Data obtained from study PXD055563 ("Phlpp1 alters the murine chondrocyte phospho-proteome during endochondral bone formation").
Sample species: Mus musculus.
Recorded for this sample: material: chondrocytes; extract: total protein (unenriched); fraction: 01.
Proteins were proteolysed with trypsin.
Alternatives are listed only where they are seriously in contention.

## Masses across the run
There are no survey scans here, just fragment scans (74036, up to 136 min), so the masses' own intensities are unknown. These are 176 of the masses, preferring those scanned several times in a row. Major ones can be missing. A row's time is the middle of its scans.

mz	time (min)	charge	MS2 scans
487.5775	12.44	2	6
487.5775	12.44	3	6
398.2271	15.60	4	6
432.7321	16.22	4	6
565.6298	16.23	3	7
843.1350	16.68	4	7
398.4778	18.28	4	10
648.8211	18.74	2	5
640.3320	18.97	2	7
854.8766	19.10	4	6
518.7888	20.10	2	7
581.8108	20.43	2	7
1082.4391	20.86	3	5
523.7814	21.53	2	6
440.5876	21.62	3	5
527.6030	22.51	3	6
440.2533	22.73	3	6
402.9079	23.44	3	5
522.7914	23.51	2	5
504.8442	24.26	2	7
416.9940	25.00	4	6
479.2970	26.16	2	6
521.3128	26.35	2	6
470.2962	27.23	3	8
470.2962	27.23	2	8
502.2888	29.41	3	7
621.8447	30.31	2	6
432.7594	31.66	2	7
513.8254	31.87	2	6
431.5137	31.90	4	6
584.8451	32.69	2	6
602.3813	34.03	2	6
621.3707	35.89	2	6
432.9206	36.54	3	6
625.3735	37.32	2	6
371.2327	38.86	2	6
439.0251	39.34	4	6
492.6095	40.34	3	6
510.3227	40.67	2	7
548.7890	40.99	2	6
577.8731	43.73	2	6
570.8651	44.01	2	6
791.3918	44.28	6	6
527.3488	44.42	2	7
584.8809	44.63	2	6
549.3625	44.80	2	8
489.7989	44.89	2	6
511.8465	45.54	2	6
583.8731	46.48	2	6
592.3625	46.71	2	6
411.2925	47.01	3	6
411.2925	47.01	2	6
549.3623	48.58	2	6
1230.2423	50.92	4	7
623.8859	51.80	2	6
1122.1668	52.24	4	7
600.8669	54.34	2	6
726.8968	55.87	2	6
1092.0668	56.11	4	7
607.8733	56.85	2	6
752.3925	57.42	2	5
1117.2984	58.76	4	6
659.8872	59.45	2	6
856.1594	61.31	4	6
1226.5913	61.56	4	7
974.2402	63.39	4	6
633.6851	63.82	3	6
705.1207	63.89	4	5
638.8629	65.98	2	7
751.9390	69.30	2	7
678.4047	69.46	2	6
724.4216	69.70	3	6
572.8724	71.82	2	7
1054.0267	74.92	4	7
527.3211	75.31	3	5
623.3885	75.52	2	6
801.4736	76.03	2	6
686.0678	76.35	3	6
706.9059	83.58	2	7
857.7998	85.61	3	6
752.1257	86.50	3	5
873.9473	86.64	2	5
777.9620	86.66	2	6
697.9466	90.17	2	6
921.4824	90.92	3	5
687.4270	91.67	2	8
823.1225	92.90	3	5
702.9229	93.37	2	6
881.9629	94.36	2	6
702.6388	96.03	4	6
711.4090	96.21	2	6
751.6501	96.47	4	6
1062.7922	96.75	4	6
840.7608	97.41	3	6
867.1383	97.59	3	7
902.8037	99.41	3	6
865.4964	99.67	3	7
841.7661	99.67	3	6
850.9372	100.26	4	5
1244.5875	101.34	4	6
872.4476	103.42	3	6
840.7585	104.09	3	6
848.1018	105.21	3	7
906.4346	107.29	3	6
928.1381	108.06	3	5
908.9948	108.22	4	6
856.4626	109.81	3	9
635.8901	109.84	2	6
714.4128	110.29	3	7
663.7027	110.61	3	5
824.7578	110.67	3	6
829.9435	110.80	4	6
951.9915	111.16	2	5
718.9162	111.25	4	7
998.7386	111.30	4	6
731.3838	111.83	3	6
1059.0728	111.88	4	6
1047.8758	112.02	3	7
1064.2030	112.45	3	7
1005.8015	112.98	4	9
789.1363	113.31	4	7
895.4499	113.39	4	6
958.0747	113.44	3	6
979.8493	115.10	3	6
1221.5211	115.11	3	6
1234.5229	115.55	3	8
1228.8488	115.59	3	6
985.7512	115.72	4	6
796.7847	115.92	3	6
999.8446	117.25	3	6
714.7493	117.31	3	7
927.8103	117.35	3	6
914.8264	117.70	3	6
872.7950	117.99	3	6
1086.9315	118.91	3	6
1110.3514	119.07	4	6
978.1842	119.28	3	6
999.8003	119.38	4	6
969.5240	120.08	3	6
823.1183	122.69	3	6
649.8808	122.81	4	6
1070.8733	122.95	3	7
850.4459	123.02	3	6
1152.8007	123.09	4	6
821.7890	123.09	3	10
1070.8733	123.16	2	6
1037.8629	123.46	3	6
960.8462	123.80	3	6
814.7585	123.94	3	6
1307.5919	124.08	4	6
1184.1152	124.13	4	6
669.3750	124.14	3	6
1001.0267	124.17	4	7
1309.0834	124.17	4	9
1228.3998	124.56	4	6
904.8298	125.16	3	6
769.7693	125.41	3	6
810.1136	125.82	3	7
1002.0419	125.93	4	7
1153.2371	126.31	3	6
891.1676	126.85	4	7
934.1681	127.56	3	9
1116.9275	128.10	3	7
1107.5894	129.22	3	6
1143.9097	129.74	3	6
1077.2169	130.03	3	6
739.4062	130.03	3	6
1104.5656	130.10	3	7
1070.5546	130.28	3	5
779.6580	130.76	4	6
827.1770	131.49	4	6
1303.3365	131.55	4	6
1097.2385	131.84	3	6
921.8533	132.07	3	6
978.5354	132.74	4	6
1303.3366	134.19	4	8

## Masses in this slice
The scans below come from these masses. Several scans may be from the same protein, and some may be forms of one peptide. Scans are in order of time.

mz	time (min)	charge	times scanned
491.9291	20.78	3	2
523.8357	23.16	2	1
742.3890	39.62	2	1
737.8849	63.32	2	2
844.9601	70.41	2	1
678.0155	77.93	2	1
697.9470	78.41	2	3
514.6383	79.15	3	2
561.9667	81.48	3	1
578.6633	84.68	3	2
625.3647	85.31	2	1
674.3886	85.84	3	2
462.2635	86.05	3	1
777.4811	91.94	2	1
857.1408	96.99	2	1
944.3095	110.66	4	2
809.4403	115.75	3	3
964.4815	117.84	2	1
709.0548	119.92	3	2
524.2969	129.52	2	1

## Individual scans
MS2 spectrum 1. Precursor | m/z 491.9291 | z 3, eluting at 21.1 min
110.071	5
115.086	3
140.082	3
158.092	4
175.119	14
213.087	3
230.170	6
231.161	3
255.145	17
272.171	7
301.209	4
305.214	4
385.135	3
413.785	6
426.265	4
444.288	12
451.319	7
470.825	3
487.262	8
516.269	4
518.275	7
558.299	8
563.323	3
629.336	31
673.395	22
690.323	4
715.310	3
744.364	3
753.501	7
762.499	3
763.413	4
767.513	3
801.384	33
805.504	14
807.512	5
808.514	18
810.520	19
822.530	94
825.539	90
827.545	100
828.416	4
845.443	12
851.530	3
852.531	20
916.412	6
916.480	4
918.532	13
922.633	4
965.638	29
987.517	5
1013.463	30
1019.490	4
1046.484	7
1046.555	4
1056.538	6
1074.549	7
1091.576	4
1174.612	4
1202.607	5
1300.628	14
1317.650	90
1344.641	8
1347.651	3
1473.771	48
Peak assignments: 175.119 y1 +R, 272.171 y2 +P, 487.262 y4 +SQ, 558.299 y5 +A, 629.336 y6 +A, 744.364 y7 +D, 801.384 y8 +G, 916.412 y9 +D, 1013.463 y10 +P, 231.161 b1++ +(tmtpro)-R, 673.395 b3 +PD, 845.443 b5 +GD, 916.480 b6 +A, 987.517 b7 +A, 1074.549 b8 +S, 1202.607 b9 +Q, 158.092 y1-NH3, 255.145 y2-NH3, 828.416 b5-NH3, 1056.538 b8-H2O, 1046.555 a8, 1174.612 a9, 1473.771 precursor, 385.135 int(PDGD), 305.214 tag ion
Ranked matches:
  (tmtpro)-RPDGDAASQPR (confidence 99%)

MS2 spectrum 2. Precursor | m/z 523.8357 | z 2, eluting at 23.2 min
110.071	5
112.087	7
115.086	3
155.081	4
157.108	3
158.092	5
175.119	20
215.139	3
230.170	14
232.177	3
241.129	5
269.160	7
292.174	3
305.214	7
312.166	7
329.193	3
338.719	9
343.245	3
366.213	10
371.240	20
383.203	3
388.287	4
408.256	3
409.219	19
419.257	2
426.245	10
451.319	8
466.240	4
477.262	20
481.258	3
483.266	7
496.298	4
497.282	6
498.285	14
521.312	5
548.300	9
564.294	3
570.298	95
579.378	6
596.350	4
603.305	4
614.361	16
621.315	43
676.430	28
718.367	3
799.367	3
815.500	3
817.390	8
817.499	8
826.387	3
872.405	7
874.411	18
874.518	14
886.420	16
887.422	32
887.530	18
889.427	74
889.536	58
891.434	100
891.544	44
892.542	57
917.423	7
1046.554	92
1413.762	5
Peak assignments: -
Ranked matches: no reliable match

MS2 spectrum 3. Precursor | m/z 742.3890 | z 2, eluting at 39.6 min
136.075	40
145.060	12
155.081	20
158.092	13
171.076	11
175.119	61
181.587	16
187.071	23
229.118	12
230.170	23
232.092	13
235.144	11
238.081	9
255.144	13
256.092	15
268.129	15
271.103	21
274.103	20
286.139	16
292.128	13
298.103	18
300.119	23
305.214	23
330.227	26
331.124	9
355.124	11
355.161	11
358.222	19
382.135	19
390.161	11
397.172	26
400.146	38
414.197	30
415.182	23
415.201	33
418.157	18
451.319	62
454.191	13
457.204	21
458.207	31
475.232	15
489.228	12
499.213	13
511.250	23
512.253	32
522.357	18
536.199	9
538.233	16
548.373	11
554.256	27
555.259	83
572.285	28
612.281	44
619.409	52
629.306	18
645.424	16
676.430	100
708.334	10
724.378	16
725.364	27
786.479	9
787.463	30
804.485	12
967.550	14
Peak assignments: 451.319 y1 +K(tmtpro), 522.357 y2 +A, 619.409 y3 +P, 676.430 y4 +G, 804.485 y5 +Q, 967.550 y6 +Y, 145.060 b2 +SG, 232.092 b3 +S, 418.157 b5 +GE, 787.463 y5-NH3, 271.103 b4-H2O, 400.146 b5-H2O, 499.213 b6-H2O, 390.161 a5, 256.092 int(SGE-H2O), 268.129 int(GEV-H2O), 274.103 int(SGE), 286.139 int(GEV), 331.124 int(GSGE), 136.075 imm. Y, 305.214 tag ion
Ranked matches:
  SGSGEVYQGPAK(tmtpro) (confidence 99%)

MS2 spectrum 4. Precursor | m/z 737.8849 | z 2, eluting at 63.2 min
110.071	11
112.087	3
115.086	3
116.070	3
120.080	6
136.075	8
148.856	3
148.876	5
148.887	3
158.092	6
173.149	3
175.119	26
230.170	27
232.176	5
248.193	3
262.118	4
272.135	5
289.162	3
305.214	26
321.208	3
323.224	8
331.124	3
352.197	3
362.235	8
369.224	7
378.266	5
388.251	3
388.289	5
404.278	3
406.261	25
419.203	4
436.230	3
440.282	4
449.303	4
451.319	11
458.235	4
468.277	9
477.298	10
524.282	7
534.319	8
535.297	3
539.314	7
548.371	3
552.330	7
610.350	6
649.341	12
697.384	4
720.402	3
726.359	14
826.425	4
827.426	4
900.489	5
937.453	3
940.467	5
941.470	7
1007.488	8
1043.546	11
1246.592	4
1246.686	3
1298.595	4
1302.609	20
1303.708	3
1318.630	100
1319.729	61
Peak assignments: 175.119 y1 +R, 289.162 y2 +N, 436.230 y3 +F, 535.297 y4 +V, 649.341 y5 +N, 1007.488 y9, 468.277 b1 +(tmtpro)-Y, 539.314 b2 +A, 610.350 b3 +A, 697.384 b4 +S, 826.425 b5 +E, 940.467 b6 +N, 158.092 y1-NH3, 272.135 y2-NH3, 419.203 y3-NH3, 440.282 a1, 331.124 int(SEN), 112.087 imm. R-NH3, 120.080 imm. F, 136.075 imm. Y, 305.214 tag ion, 827.426 b5 iso1
Ranked matches:
  (tmtpro)-YAASENVFNR (confidence 99%)

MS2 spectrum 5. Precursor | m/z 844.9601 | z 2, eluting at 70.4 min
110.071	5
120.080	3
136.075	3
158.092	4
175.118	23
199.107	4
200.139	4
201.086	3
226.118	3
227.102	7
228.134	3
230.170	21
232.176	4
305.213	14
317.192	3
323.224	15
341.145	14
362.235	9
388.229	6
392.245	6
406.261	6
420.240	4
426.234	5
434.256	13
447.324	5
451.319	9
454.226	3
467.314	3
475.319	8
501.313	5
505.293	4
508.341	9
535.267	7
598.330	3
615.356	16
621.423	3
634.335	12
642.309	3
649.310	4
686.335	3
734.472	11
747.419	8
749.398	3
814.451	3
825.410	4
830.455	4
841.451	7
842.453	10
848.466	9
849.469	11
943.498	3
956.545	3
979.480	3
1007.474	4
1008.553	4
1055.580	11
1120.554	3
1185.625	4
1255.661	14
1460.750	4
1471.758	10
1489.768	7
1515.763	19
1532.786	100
Peak assignments: 175.118 y1 +R, 317.192 y3 +AA, 388.229 y4 +A, 501.313 y5 +I, 615.356 y6 +N, 841.451 y8 +PE, 1055.580 y10 +LT, 1255.661 y12 +AE, 434.256 b1 +(tmtpro)-E, 505.293 b2 +A, 634.335 b3 +E, 747.419 b4 +L, 848.466 b5 +T, 158.092 y1-NH3, 598.330 y6-NH3, 830.455 b5-H2O, 406.261 a1, 341.145 int(PEN), 454.226 int(PENI), 305.213 tag ion
Ranked matches:
  (tmtpro)-EAELTPENIAAAR (confidence 99%)

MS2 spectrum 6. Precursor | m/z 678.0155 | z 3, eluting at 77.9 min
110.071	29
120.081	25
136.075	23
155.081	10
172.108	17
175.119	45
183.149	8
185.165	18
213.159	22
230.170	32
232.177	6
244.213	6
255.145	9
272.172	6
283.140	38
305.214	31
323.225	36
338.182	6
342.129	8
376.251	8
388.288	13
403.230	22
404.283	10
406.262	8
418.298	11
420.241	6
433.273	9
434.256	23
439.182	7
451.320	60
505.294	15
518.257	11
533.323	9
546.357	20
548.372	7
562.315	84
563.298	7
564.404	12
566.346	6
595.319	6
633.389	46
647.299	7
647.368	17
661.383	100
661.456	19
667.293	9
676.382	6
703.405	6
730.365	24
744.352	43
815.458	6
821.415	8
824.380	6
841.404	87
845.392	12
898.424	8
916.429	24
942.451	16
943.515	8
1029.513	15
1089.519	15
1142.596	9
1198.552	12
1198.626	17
Peak assignments: 175.119 y1 +R, 403.230 y3 +LD, 518.257 y4 +D, 647.299 y5 +E, 744.352 y6 +P, 841.404 y7 +P, 942.451 y8 +T, 1089.519 y9 +F, 434.256 b1 +(tmtpro)-E, 505.294 b2 +A, 562.315 b3 +G, 661.383 b4 +V, 815.458 b6 +PG, 943.515 b7 +Q, 824.380 y7-NH3, 406.262 a1, 633.389 a4, 155.081 int(PG), 283.140 int(PGQ), 342.129 int(PED), 439.182 int(PPED), 667.293 int(PPEDLD), 120.081 imm. F, 305.214 tag ion
Ranked matches:
  (tmtpro)-EAGVPGQFTPPEDLDR (confidence 99%)

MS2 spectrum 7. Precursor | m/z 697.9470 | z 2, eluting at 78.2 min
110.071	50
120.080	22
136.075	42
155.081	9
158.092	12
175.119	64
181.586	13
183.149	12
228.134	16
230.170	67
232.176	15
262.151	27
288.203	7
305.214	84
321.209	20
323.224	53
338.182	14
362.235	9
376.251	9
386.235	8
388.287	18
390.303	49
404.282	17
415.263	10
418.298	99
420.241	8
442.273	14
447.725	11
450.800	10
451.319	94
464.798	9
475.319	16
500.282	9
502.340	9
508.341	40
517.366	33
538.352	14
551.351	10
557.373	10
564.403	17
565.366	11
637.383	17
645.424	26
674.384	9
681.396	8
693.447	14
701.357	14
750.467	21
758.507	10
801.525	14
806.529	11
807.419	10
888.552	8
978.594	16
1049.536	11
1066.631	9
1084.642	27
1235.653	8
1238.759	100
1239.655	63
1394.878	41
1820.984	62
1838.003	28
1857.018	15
Peak assignments: 451.319 y1 +K(tmtpro), 508.341 y2 +G, 637.383 y3 +E, 750.467 y4 +L, 418.298 b1 +(tmtpro)-I, 517.366 b2 +V, 645.424 b3 +Q, 758.507 b4 +L, 390.303 a1, 1394.878 precursor, 305.214 tag ion
Ranked matches:
  (tmtpro)-IVQLEGK(tmtpro) (confidence 99%)

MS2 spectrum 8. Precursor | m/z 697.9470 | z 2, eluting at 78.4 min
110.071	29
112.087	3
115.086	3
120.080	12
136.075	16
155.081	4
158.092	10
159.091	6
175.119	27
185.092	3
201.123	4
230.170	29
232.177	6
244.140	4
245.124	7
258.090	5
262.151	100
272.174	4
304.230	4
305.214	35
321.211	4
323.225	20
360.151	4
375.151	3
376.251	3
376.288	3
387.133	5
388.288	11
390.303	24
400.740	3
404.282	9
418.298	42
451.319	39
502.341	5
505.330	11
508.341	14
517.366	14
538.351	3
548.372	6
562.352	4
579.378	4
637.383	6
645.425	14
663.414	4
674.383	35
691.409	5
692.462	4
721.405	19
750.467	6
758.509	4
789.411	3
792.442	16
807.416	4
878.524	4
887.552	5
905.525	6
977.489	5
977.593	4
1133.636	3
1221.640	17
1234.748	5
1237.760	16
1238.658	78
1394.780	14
The same precursor as scan 7 and at about the same time. Recurring here: that scan's b1, b2, b3, b4, y1, y2, y3 and y4.
Peak assignments: 451.319 y1 +K(tmtpro), 508.341 y2 +G, 637.383 y3 +E, 750.467 y4 +L, 878.524 y5 +Q, 977.593 y6 +V, 418.298 b1 +(tmtpro)-I, 517.366 b2 +V, 645.425 b3 +Q, 758.509 b4 +L, 887.552 b5 +E, 390.303 a1, 305.214 tag ion
Ranked matches:
  (tmtpro)-IVQLEGK(tmtpro) (confidence 99%)
Likely interfering peptide: (tmtpro)-LSTDAILDSR (2+, m/z 697.89): 175.119 y1, 262.151 y2, 505.330 b2, 674.383 y6, 721.405 b4, 789.411 y7, 792.442 b5, 905.525 b6, 977.489 y9, 1133.636 b8

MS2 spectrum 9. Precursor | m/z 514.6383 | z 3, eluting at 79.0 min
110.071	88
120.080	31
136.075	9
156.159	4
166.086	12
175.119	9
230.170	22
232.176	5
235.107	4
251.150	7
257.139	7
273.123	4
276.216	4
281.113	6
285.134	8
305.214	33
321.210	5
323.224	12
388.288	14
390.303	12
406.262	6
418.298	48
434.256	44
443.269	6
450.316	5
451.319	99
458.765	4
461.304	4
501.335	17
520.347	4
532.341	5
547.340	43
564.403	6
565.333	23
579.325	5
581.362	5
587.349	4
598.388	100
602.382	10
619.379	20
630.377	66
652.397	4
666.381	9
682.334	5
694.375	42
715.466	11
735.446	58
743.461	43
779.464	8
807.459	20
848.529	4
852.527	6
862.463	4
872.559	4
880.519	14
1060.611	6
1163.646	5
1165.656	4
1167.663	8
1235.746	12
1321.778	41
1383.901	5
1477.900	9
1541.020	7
Peak assignments: 451.319 y1 +K(tmtpro), 598.388 y2 +F, 735.446 y3 +H, 848.529 y4 +L, 418.298 b1 +(tmtpro)-L, 565.333 b2 +M(ox), 694.375 b3 +E, 807.459 b4 +L, 581.362 y2-NH3, 1060.611 y6-CH4SO, 501.335 b2-CH4SO, 630.377 b3-CH4SO, 743.461 b4-CH4SO, 880.519 b5-CH4SO, 390.303 a1, 666.381 a3, 779.464 a4, 251.150 int(LH), 257.139 int(HF-CO), 285.134 int(HF), 110.071 imm. H, 120.080 imm. F, 305.214 tag ion
Ranked matches:
  (tmtpro)-LM(ox)ELHFK(tmtpro) (confidence 99%)

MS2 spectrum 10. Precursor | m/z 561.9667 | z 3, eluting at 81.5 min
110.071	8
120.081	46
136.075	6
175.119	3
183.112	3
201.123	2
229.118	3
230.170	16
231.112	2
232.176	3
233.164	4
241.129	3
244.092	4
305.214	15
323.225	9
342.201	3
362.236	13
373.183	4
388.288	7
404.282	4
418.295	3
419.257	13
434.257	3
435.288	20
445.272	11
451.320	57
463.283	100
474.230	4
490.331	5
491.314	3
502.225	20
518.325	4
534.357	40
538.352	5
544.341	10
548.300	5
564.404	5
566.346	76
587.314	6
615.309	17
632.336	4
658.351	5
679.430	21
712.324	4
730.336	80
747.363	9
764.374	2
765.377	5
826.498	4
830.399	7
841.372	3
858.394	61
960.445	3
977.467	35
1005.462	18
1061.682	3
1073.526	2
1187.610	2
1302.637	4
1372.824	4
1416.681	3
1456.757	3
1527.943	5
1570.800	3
Peak assignments: 451.320 y1 +K(tmtpro), 566.346 y2 +D, 679.430 y3 +L, 826.498 y4 +F, 373.183 b3 +TRD, 502.225 b4 +E, 615.309 b5 +L, 730.336 b6 +D, 858.394 b7 +Q, 1005.462 b8 +F, 241.129 b2-NH3, 712.324 b6-H2O, 841.372 b7-NH3, 474.230 a4, 587.314 a5, 830.399 a7, 977.467 a8, 201.123 int(LD-CO), 229.118 int(LD), 244.092 int(DQ), 120.081 imm. F, 305.214 tag ion
Ranked matches:
  TRDELDQFLDK(tmtpro) (confidence 99%)

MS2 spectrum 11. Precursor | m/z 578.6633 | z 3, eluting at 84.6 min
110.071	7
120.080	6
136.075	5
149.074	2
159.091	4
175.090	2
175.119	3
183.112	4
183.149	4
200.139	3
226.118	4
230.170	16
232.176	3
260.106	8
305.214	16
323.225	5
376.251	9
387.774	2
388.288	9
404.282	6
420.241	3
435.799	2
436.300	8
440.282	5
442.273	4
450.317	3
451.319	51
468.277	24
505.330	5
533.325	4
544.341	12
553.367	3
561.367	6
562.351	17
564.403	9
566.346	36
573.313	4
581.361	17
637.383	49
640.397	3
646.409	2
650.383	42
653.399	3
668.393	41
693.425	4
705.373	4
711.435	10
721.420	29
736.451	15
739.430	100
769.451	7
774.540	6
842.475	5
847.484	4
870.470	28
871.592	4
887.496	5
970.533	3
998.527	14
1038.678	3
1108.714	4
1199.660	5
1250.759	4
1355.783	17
Peak assignments: 451.319 y1 +K(tmtpro), 566.346 y2 +D, 637.383 y3 +A, 736.451 y4 +V, 468.277 b1 +(tmtpro)-Y, 581.361 b2 +L, 668.393 b3 +S, 739.430 b4 +A, 870.470 b5 +M, 998.527 b6 +Q, 847.484 y5-NH3, 650.383 b3-H2O, 721.420 b4-H2O, 440.282 a1, 553.367 a2, 640.397 a3, 711.435 a4, 842.475 a5, 970.533 a6, 260.106 int(MQ), 136.075 imm. Y, 305.214 tag ion
Ranked matches:
  (tmtpro)-YLSAMQVADK(tmtpro) (confidence 99%)

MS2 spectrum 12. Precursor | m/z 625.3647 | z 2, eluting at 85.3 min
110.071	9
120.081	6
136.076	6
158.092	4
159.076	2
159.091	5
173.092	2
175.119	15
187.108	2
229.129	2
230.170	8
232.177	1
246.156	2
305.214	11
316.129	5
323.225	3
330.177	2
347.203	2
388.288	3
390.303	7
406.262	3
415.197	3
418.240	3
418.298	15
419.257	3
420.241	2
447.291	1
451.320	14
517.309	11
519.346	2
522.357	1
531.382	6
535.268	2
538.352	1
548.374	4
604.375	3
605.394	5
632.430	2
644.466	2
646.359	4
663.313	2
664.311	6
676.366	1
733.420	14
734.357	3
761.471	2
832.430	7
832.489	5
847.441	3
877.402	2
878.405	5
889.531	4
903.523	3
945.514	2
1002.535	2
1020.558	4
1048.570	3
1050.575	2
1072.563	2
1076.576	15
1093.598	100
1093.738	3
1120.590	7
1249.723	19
Peak assignments: 175.119 y1 +R, 246.156 y2 +A, 347.203 y3 +T, 418.240 y4 +A, 517.309 y5 +V, 832.430 y7 +WE, 418.298 b1 +(tmtpro)-L, 604.375 b2 +W, 733.420 b3 +E, 832.489 b4 +V, 903.523 b5 +A, 158.092 y1-NH3, 229.129 y2-NH3, 330.177 y3-NH3, 390.303 a1, 1249.723 precursor, 415.197 int(WEV), 159.091 imm. W, 305.214 tag ion
Ranked matches:
  (tmtpro)-LWEVATAR (confidence 99%)

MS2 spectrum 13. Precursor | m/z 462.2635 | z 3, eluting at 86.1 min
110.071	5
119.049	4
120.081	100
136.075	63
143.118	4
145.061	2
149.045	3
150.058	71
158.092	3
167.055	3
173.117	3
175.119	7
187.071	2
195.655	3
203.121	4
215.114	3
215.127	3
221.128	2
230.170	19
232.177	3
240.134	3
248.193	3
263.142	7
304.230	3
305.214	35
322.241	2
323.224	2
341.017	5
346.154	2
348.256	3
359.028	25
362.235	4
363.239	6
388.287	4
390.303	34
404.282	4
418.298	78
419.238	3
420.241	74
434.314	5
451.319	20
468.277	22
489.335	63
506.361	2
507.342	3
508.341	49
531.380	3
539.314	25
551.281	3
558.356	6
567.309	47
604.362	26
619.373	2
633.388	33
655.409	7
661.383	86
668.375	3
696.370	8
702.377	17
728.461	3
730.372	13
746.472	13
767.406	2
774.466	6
Peak assignments: -
Ranked matches: unidentified

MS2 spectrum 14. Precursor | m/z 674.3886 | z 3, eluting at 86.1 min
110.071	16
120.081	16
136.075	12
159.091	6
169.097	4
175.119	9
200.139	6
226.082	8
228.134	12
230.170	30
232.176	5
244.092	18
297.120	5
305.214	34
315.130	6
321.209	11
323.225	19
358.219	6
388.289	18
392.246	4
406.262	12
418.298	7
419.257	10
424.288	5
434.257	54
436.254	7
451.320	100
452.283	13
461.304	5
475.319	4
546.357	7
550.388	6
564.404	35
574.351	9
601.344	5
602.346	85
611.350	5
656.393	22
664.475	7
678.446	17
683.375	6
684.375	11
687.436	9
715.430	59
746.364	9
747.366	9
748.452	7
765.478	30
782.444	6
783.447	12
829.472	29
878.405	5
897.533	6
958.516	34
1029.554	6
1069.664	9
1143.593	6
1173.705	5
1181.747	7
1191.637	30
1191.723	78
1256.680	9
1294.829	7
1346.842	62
Peak assignments: 451.320 y1 +K(tmtpro), 564.404 y2 +L, 678.446 y3 +N, 765.478 y4 +S, 434.257 b1 +(tmtpro)-E, 602.346 b3 +PA, 715.430 b4 +L, 829.472 b5 +N, 958.516 b6 +E, 1029.554 b7 +A, 1143.593 b8 +N, 1256.680 b9 +L, 748.452 y4-NH3, 406.262 a1, 574.351 a3, 687.436 a4, 169.097 int(PA), 200.139 int(LN-CO), 226.082 int(NE-H2O), 228.134 int(LN), 244.092 int(NE), 297.120 int(NEA-H2O), 315.130 int(NEA), 305.214 tag ion
Ranked matches:
  (tmtpro)-EPALNEANLSNLK(tmtpro) (confidence 99%)

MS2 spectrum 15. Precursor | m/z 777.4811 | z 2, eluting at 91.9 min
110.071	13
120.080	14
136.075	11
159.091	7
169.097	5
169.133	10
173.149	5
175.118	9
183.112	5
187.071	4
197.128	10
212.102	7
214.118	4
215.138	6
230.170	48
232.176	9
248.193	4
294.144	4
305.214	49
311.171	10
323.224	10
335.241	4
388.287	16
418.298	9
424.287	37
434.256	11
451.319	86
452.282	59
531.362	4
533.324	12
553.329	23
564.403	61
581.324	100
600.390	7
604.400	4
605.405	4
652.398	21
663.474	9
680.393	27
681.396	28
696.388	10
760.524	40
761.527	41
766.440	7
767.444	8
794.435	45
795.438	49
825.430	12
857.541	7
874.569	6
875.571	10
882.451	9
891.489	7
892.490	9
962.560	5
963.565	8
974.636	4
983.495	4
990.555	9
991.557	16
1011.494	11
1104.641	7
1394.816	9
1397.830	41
Peak assignments: 451.319 y1 +K(tmtpro), 564.403 y2 +L, 663.474 y3 +V, 760.524 y4 +P, 874.569 y5 +N, 452.282 b1 +(tmtpro)-F, 581.324 b2 +E, 680.393 b3 +V, 794.435 b4 +N, 891.489 b5 +P, 990.555 b6 +V, 857.541 y5-NH3, 424.287 a1, 553.329 a2, 652.398 a3, 766.440 a4, 962.560 a6, 169.133 int(PV-CO), 197.128 int(PV), 212.102 int(NP), 214.118 int(VN), 311.171 int(VNP), 120.080 imm. F, 305.214 tag ion
Ranked matches:
  (tmtpro)-FEVNPVLK(tmtpro) (confidence 99%)

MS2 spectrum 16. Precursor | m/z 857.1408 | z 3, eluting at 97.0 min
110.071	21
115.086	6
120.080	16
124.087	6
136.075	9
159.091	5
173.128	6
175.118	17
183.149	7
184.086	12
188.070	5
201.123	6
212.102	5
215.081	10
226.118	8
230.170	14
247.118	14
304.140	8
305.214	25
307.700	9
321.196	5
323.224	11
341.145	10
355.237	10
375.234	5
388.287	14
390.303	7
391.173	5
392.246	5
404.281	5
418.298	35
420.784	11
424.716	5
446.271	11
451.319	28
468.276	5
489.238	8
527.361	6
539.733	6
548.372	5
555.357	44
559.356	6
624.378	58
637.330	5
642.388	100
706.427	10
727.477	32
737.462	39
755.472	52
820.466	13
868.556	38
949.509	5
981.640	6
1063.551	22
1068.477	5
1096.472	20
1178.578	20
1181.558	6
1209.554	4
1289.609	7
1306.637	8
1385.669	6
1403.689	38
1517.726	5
Peak assignments: 175.118 y1 +R, 375.234 y3 +TV, 446.271 y4 +A, 559.356 y5 +I, 706.427 y6 +F, 820.466 y7 +N, 949.509 y8 +E, 1063.551 y9 +N, 1178.578 y10 +D, 1306.637 y11 +Q, 1403.689 y12 +P, 1517.726 y13 +N, 418.298 b1 +(tmtpro)-L, 555.357 b2 +H, 642.388 b3 +S, 755.472 b4 +I, 868.556 b5 +I, 981.640 b6 +L, 1289.609 y11-NH3, 1385.669 y12-H2O, 624.378 b3-H2O, 737.462 b4-H2O, 390.303 a1, 527.361 a2, 727.477 a4, 173.128 int(SI-CO), 201.123 int(SI), 212.102 int(NP), 226.118 int(PQ), 341.145 int(PQD), 110.071 imm. H, 120.080 imm. F, 305.214 tag ion
Ranked matches:
  (tmtpro)-LHSIILANPQDNENFIATVR (confidence 99%)

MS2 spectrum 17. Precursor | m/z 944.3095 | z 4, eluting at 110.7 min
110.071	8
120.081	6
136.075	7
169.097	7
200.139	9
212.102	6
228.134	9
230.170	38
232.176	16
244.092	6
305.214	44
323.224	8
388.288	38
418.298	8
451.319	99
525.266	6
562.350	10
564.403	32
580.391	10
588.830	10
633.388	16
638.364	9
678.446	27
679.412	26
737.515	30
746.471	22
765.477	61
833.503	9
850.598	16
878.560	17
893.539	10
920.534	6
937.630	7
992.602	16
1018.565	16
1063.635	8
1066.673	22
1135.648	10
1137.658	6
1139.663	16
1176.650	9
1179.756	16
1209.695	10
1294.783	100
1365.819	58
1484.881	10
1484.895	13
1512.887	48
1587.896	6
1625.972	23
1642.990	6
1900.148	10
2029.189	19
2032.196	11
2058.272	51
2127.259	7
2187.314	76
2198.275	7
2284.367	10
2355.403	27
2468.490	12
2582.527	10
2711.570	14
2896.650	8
Compared with scan 14, the neutral mass is about 1753.06 Da heavier. Shared peaks include that scan's y1, y2, y3 and y4. Shifted by that mass: that scan's b1 to 2187.314 (b11 here), b3 to 2355.403 (b13 here), b4 to 2468.490 (b14 here), b5 to 2582.527 (b15 here), b6 to 2711.570 (b16 here).
Peak assignments: 451.319 y1 +K(tmtpro), 564.403 y2 +L, 678.446 y3 +N, 765.477 y4 +S, 878.560 y5 +L, 992.602 y6 +N, 1063.635 y7 +A, 1587.896 y12, 737.515 b1 +(tmtpro)-K(tmtpro), 850.598 b2 +I, 937.630 b3 +S, 1066.673 b4 +E, 1179.756 b5 +L, 1294.783 b6 +D, 1365.819 b7 +A, 1512.887 b8 +F, 1625.972 b9 +L, 2058.272 b10 +K(tmtpro), 2187.314 b11 +E, 2284.367 b12 +P, 2355.403 b13 +A, 2468.490 b14 +L, 2582.527 b15 +N, 2711.570 b16 +E, 2896.650 b18 +AN, 1484.895 a8, 169.097 int(PA), 200.139 int(LN-CO), 228.134 int(LN), 244.092 int(NE), 525.266 int(PALNE), 562.350 int(K(tmtpro)E), 120.081 imm. F, 305.214 tag ion
Ranked matches:
  (tmtpro)-K(tmtpro)ISELDAFLK(tmtpro)EPALNEANLSNLK(tmtpro) (confidence 99%)
Likely interfering peptide: (tmtpro)-TNILSSQQVIVDVLPNQPMK(tmtpro) (3+, m/z 944.88): 633.388 b3, 679.412 y3, 746.471 b4, 833.503 b5, 920.534 b6, 1018.565 y6, 1176.650 b8

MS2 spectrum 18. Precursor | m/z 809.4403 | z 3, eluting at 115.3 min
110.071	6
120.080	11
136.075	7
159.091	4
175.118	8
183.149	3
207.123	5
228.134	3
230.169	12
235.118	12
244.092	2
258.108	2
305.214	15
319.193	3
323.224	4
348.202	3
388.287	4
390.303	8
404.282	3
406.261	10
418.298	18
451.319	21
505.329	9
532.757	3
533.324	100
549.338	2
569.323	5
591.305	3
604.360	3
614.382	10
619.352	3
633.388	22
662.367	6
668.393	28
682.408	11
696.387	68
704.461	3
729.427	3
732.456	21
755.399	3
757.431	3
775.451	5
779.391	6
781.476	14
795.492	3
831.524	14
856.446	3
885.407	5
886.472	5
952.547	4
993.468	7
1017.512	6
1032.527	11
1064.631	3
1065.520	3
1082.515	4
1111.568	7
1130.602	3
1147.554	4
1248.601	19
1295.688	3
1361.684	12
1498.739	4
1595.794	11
Peak assignments: 175.118 y1 +R, 591.305 y4 +WVM, 1032.527 y8, 1147.554 y9 +D, 1248.601 y10 +T, 1361.684 y11 +I, 1498.739 y12 +H, 1595.794 y13 +P, 406.261 b1 +(tmtpro)-T, 505.329 b2 +V, 633.388 b3 +Q, 732.456 b4 +V, 831.524 b5 +V, 533.324 b7++ +PH, 704.461 a4, 207.123 int(PH-CO), 228.134 int(VQ), 235.118 int(PH), 258.108 int(QE), 348.202 int(PHI), 110.071 imm. H, 159.091 imm. W, 305.214 tag ion
Ranked matches:
  (tmtpro)-TVQVVPHITDAIQEWVMR (confidence 90%)

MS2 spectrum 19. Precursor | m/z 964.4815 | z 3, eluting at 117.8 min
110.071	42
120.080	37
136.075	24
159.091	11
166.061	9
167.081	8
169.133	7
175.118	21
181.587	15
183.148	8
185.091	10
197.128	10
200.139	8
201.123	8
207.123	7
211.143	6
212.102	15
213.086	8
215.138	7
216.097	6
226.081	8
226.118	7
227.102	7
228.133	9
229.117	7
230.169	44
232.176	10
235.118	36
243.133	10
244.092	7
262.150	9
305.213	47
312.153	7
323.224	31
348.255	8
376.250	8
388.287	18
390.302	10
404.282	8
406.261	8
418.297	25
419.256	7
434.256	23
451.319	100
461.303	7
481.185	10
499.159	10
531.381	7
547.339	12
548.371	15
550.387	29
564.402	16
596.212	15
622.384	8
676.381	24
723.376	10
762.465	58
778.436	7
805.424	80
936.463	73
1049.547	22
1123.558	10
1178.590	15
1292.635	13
Peak assignments: 451.319 y1 +K(tmtpro), 550.387 y2 +V, 762.465 y4 +PD, 1123.558 y7 +MDD, 434.256 b1 +(tmtpro)-E, 547.339 b2 +L, 676.381 b3 +E, 805.424 b4 +E, 936.463 b5 +M, 1049.547 b6 +I, 1178.590 b7 +E, 1292.635 b8 +N, 406.261 a1, 185.091 int(DP-CO), 200.139 int(NL-CO), 207.123 int(PH-CO), 213.086 int(DP), 215.138 int(LE-CO), 216.097 int(EN-CO), 226.081 int(EN-H2O), 227.102 int(EP), 228.133 int(NL), 235.118 int(PH), 243.133 int(LE), 244.092 int(EN), 312.153 int(PDV), 481.185 int(PHMD), 499.159 int(HMDD), 596.212 int(PHMDD), 110.071 imm. H, 305.213 tag ion
Ranked matches:
  (tmtpro)-ELEEMIENLEPHMDDPDVK(tmtpro) (confidence 99%)

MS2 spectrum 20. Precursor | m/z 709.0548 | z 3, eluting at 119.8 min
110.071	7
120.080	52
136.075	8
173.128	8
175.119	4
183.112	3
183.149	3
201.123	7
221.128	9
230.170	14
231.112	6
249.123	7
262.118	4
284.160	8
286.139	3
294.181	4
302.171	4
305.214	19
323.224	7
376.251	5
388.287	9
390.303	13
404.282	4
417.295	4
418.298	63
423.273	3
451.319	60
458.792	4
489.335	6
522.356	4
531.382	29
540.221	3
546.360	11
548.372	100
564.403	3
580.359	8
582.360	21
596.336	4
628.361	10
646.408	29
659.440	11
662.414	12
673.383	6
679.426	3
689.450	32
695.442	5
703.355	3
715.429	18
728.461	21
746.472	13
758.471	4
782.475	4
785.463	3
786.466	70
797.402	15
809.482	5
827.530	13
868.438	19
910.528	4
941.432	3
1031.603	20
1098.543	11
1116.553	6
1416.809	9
Peak assignments: 451.319 y1 +K(tmtpro), 548.372 y2 +P, 662.414 y3 +N, 809.482 y4 +F, 910.528 y5 +T, 418.298 b1 +(tmtpro)-I, 531.382 b2 +I, 646.408 b3 +D, 797.402 b4 +C(triox), 868.438 b5 +A, 1116.553 b7 +FT, 1098.543 b7-H2O, 390.303 a1, 173.128 int(TV-CO), 183.112 int(TV-H2O), 201.123 int(TV), 221.128 int(FT-CO), 231.112 int(FT-H2O), 249.123 int(FT), 262.118 int(FN), 284.160 int(TVT-H2O), 302.171 int(TVT), 120.080 imm. F, 305.214 tag ion
Ranked matches:
  (tmtpro)-IIDC(triox)AFTVTFNPK(tmtpro) (confidence 90%)

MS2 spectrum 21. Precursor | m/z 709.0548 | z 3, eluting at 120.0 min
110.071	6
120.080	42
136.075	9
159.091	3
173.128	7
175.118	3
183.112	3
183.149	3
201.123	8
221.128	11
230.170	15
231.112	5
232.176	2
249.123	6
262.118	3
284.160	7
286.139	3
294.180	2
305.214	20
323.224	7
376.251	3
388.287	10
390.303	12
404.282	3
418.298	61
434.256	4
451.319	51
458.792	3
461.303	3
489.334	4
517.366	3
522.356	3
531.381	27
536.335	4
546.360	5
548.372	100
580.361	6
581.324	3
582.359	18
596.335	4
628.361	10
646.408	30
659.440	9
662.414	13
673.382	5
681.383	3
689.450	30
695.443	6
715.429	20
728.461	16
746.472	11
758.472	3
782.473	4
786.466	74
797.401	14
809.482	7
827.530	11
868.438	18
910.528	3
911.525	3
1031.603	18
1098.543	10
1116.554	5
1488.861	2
Same precursor as scan 20 and at about the same time. Recurring here: scan 20's b4, b5, b7, y1, y2, y3, y4 and y5.
Peak assignments: 451.319 y1 +K(tmtpro), 548.372 y2 +P, 662.414 y3 +N, 809.482 y4 +F, 910.528 y5 +T, 418.298 b1 +(tmtpro)-I, 531.381 b2 +I, 646.408 b3 +D, 797.401 b4 +C(triox), 868.438 b5 +A, 1116.554 b7 +FT, 1098.543 b7-H2O, 390.303 a1, 173.128 int(TV-CO), 183.112 int(TV-H2O), 201.123 int(TV), 221.128 int(FT-CO), 231.112 int(FT-H2O), 249.123 int(FT), 262.118 int(FN), 120.080 imm. F, 305.214 tag ion, 911.525 y5 iso1
Ranked matches:
  (tmtpro)-IIDC(triox)AFTVTFNPK(tmtpro) (confidence 90%)

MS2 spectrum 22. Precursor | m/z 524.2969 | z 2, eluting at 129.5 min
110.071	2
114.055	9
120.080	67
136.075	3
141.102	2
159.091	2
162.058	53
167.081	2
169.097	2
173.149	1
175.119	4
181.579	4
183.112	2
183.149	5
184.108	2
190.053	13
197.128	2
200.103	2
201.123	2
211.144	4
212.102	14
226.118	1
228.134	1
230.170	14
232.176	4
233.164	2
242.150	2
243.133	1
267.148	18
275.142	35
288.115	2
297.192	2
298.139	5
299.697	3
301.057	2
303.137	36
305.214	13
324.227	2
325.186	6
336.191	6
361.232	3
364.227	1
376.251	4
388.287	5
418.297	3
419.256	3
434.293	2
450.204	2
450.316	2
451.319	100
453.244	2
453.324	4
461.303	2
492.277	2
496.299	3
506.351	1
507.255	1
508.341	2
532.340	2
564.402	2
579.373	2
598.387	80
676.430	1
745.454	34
Peak assignments: -
Ranked matches: unassigned

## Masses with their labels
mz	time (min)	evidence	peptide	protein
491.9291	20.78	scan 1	(tmtpro)-RPDGDAASQPR	Lox
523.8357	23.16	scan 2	no label	-
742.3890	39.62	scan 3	SGSGEVYQGPAK(tmtpro)	Hsd17b4
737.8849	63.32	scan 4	(tmtpro)-YAASENVFNR	Ppp4r1
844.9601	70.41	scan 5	(tmtpro)-EAELTPENIAAAR	Map1a
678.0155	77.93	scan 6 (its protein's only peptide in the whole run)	(tmtpro)-EAGVPGQFTPPEDLDR	Dph2 (rests on one peptide)
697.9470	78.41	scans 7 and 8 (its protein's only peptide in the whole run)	(tmtpro)-IVQLEGK(tmtpro)	Hmmr (rests on one peptide)
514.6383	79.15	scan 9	(tmtpro)-LM(ox)ELHFK(tmtpro)	Ctnnbl1
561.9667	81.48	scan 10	TRDELDQFLDK(tmtpro)	Bop1
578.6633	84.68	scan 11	(tmtpro)-YLSAMQVADK(tmtpro)	Ctnnbl1
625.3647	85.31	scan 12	(tmtpro)-LWEVATAR	Bop1
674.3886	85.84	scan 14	(tmtpro)-EPALNEANLSNLK(tmtpro)	Psme1
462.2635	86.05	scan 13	no label	-
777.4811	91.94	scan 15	(tmtpro)-FEVNPVLK(tmtpro)	Ctps1
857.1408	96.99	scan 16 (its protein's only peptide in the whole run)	(tmtpro)-LHSIILANPQDNENFIATVR	Hmg20a (rests on one peptide)
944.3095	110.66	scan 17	(tmtpro)-K(tmtpro)ISELDAFLK(tmtpro)EPALNEANLSNLK(tmtpro)	Psme1
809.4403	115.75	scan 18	(tmtpro)-TVQVVPHITDAIQEWVMR	Ctps1
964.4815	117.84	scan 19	(tmtpro)-ELEEMIENLEPHMDDPDVK(tmtpro)	Ppp4r1
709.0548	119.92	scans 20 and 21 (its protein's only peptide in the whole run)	(tmtpro)-IIDC(triox)AFTVTFNPK(tmtpro)	Metap2 (rests on one peptide)
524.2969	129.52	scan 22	no label	-

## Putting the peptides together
- Scans 4 and 19: 2 peptides of Serine/threonine-protein phosphatase 4 regulatory subunit 1 (Ppp4r1, Q8K2V1). These scans cover residues 54-63 and 507-525 of its 951 residues.
- Scans 9 and 11: 2 peptides of Beta-catenin-like protein 1 (Ctnnbl1, Q9CWL8). These scans cover residues 441-457 of its 563 residues.
- Scans 10 and 12: 2 peptides of Ribosome biogenesis protein BOP1 (Bop1, P97452). These scans cover residues 151-161 and 425-432 of its 732 residues.
- Scans 14 and 17: 2 peptides of Proteasome activator complex subunit 1 (Psme1, P97371). These scans cover residues 36-58 of its 249 residues.
- Scans 15 and 18: 2 peptides of CTP synthase 1 (Ctps1, P70698). These scans cover residues 110-127 and 482-489 of its 591 residues.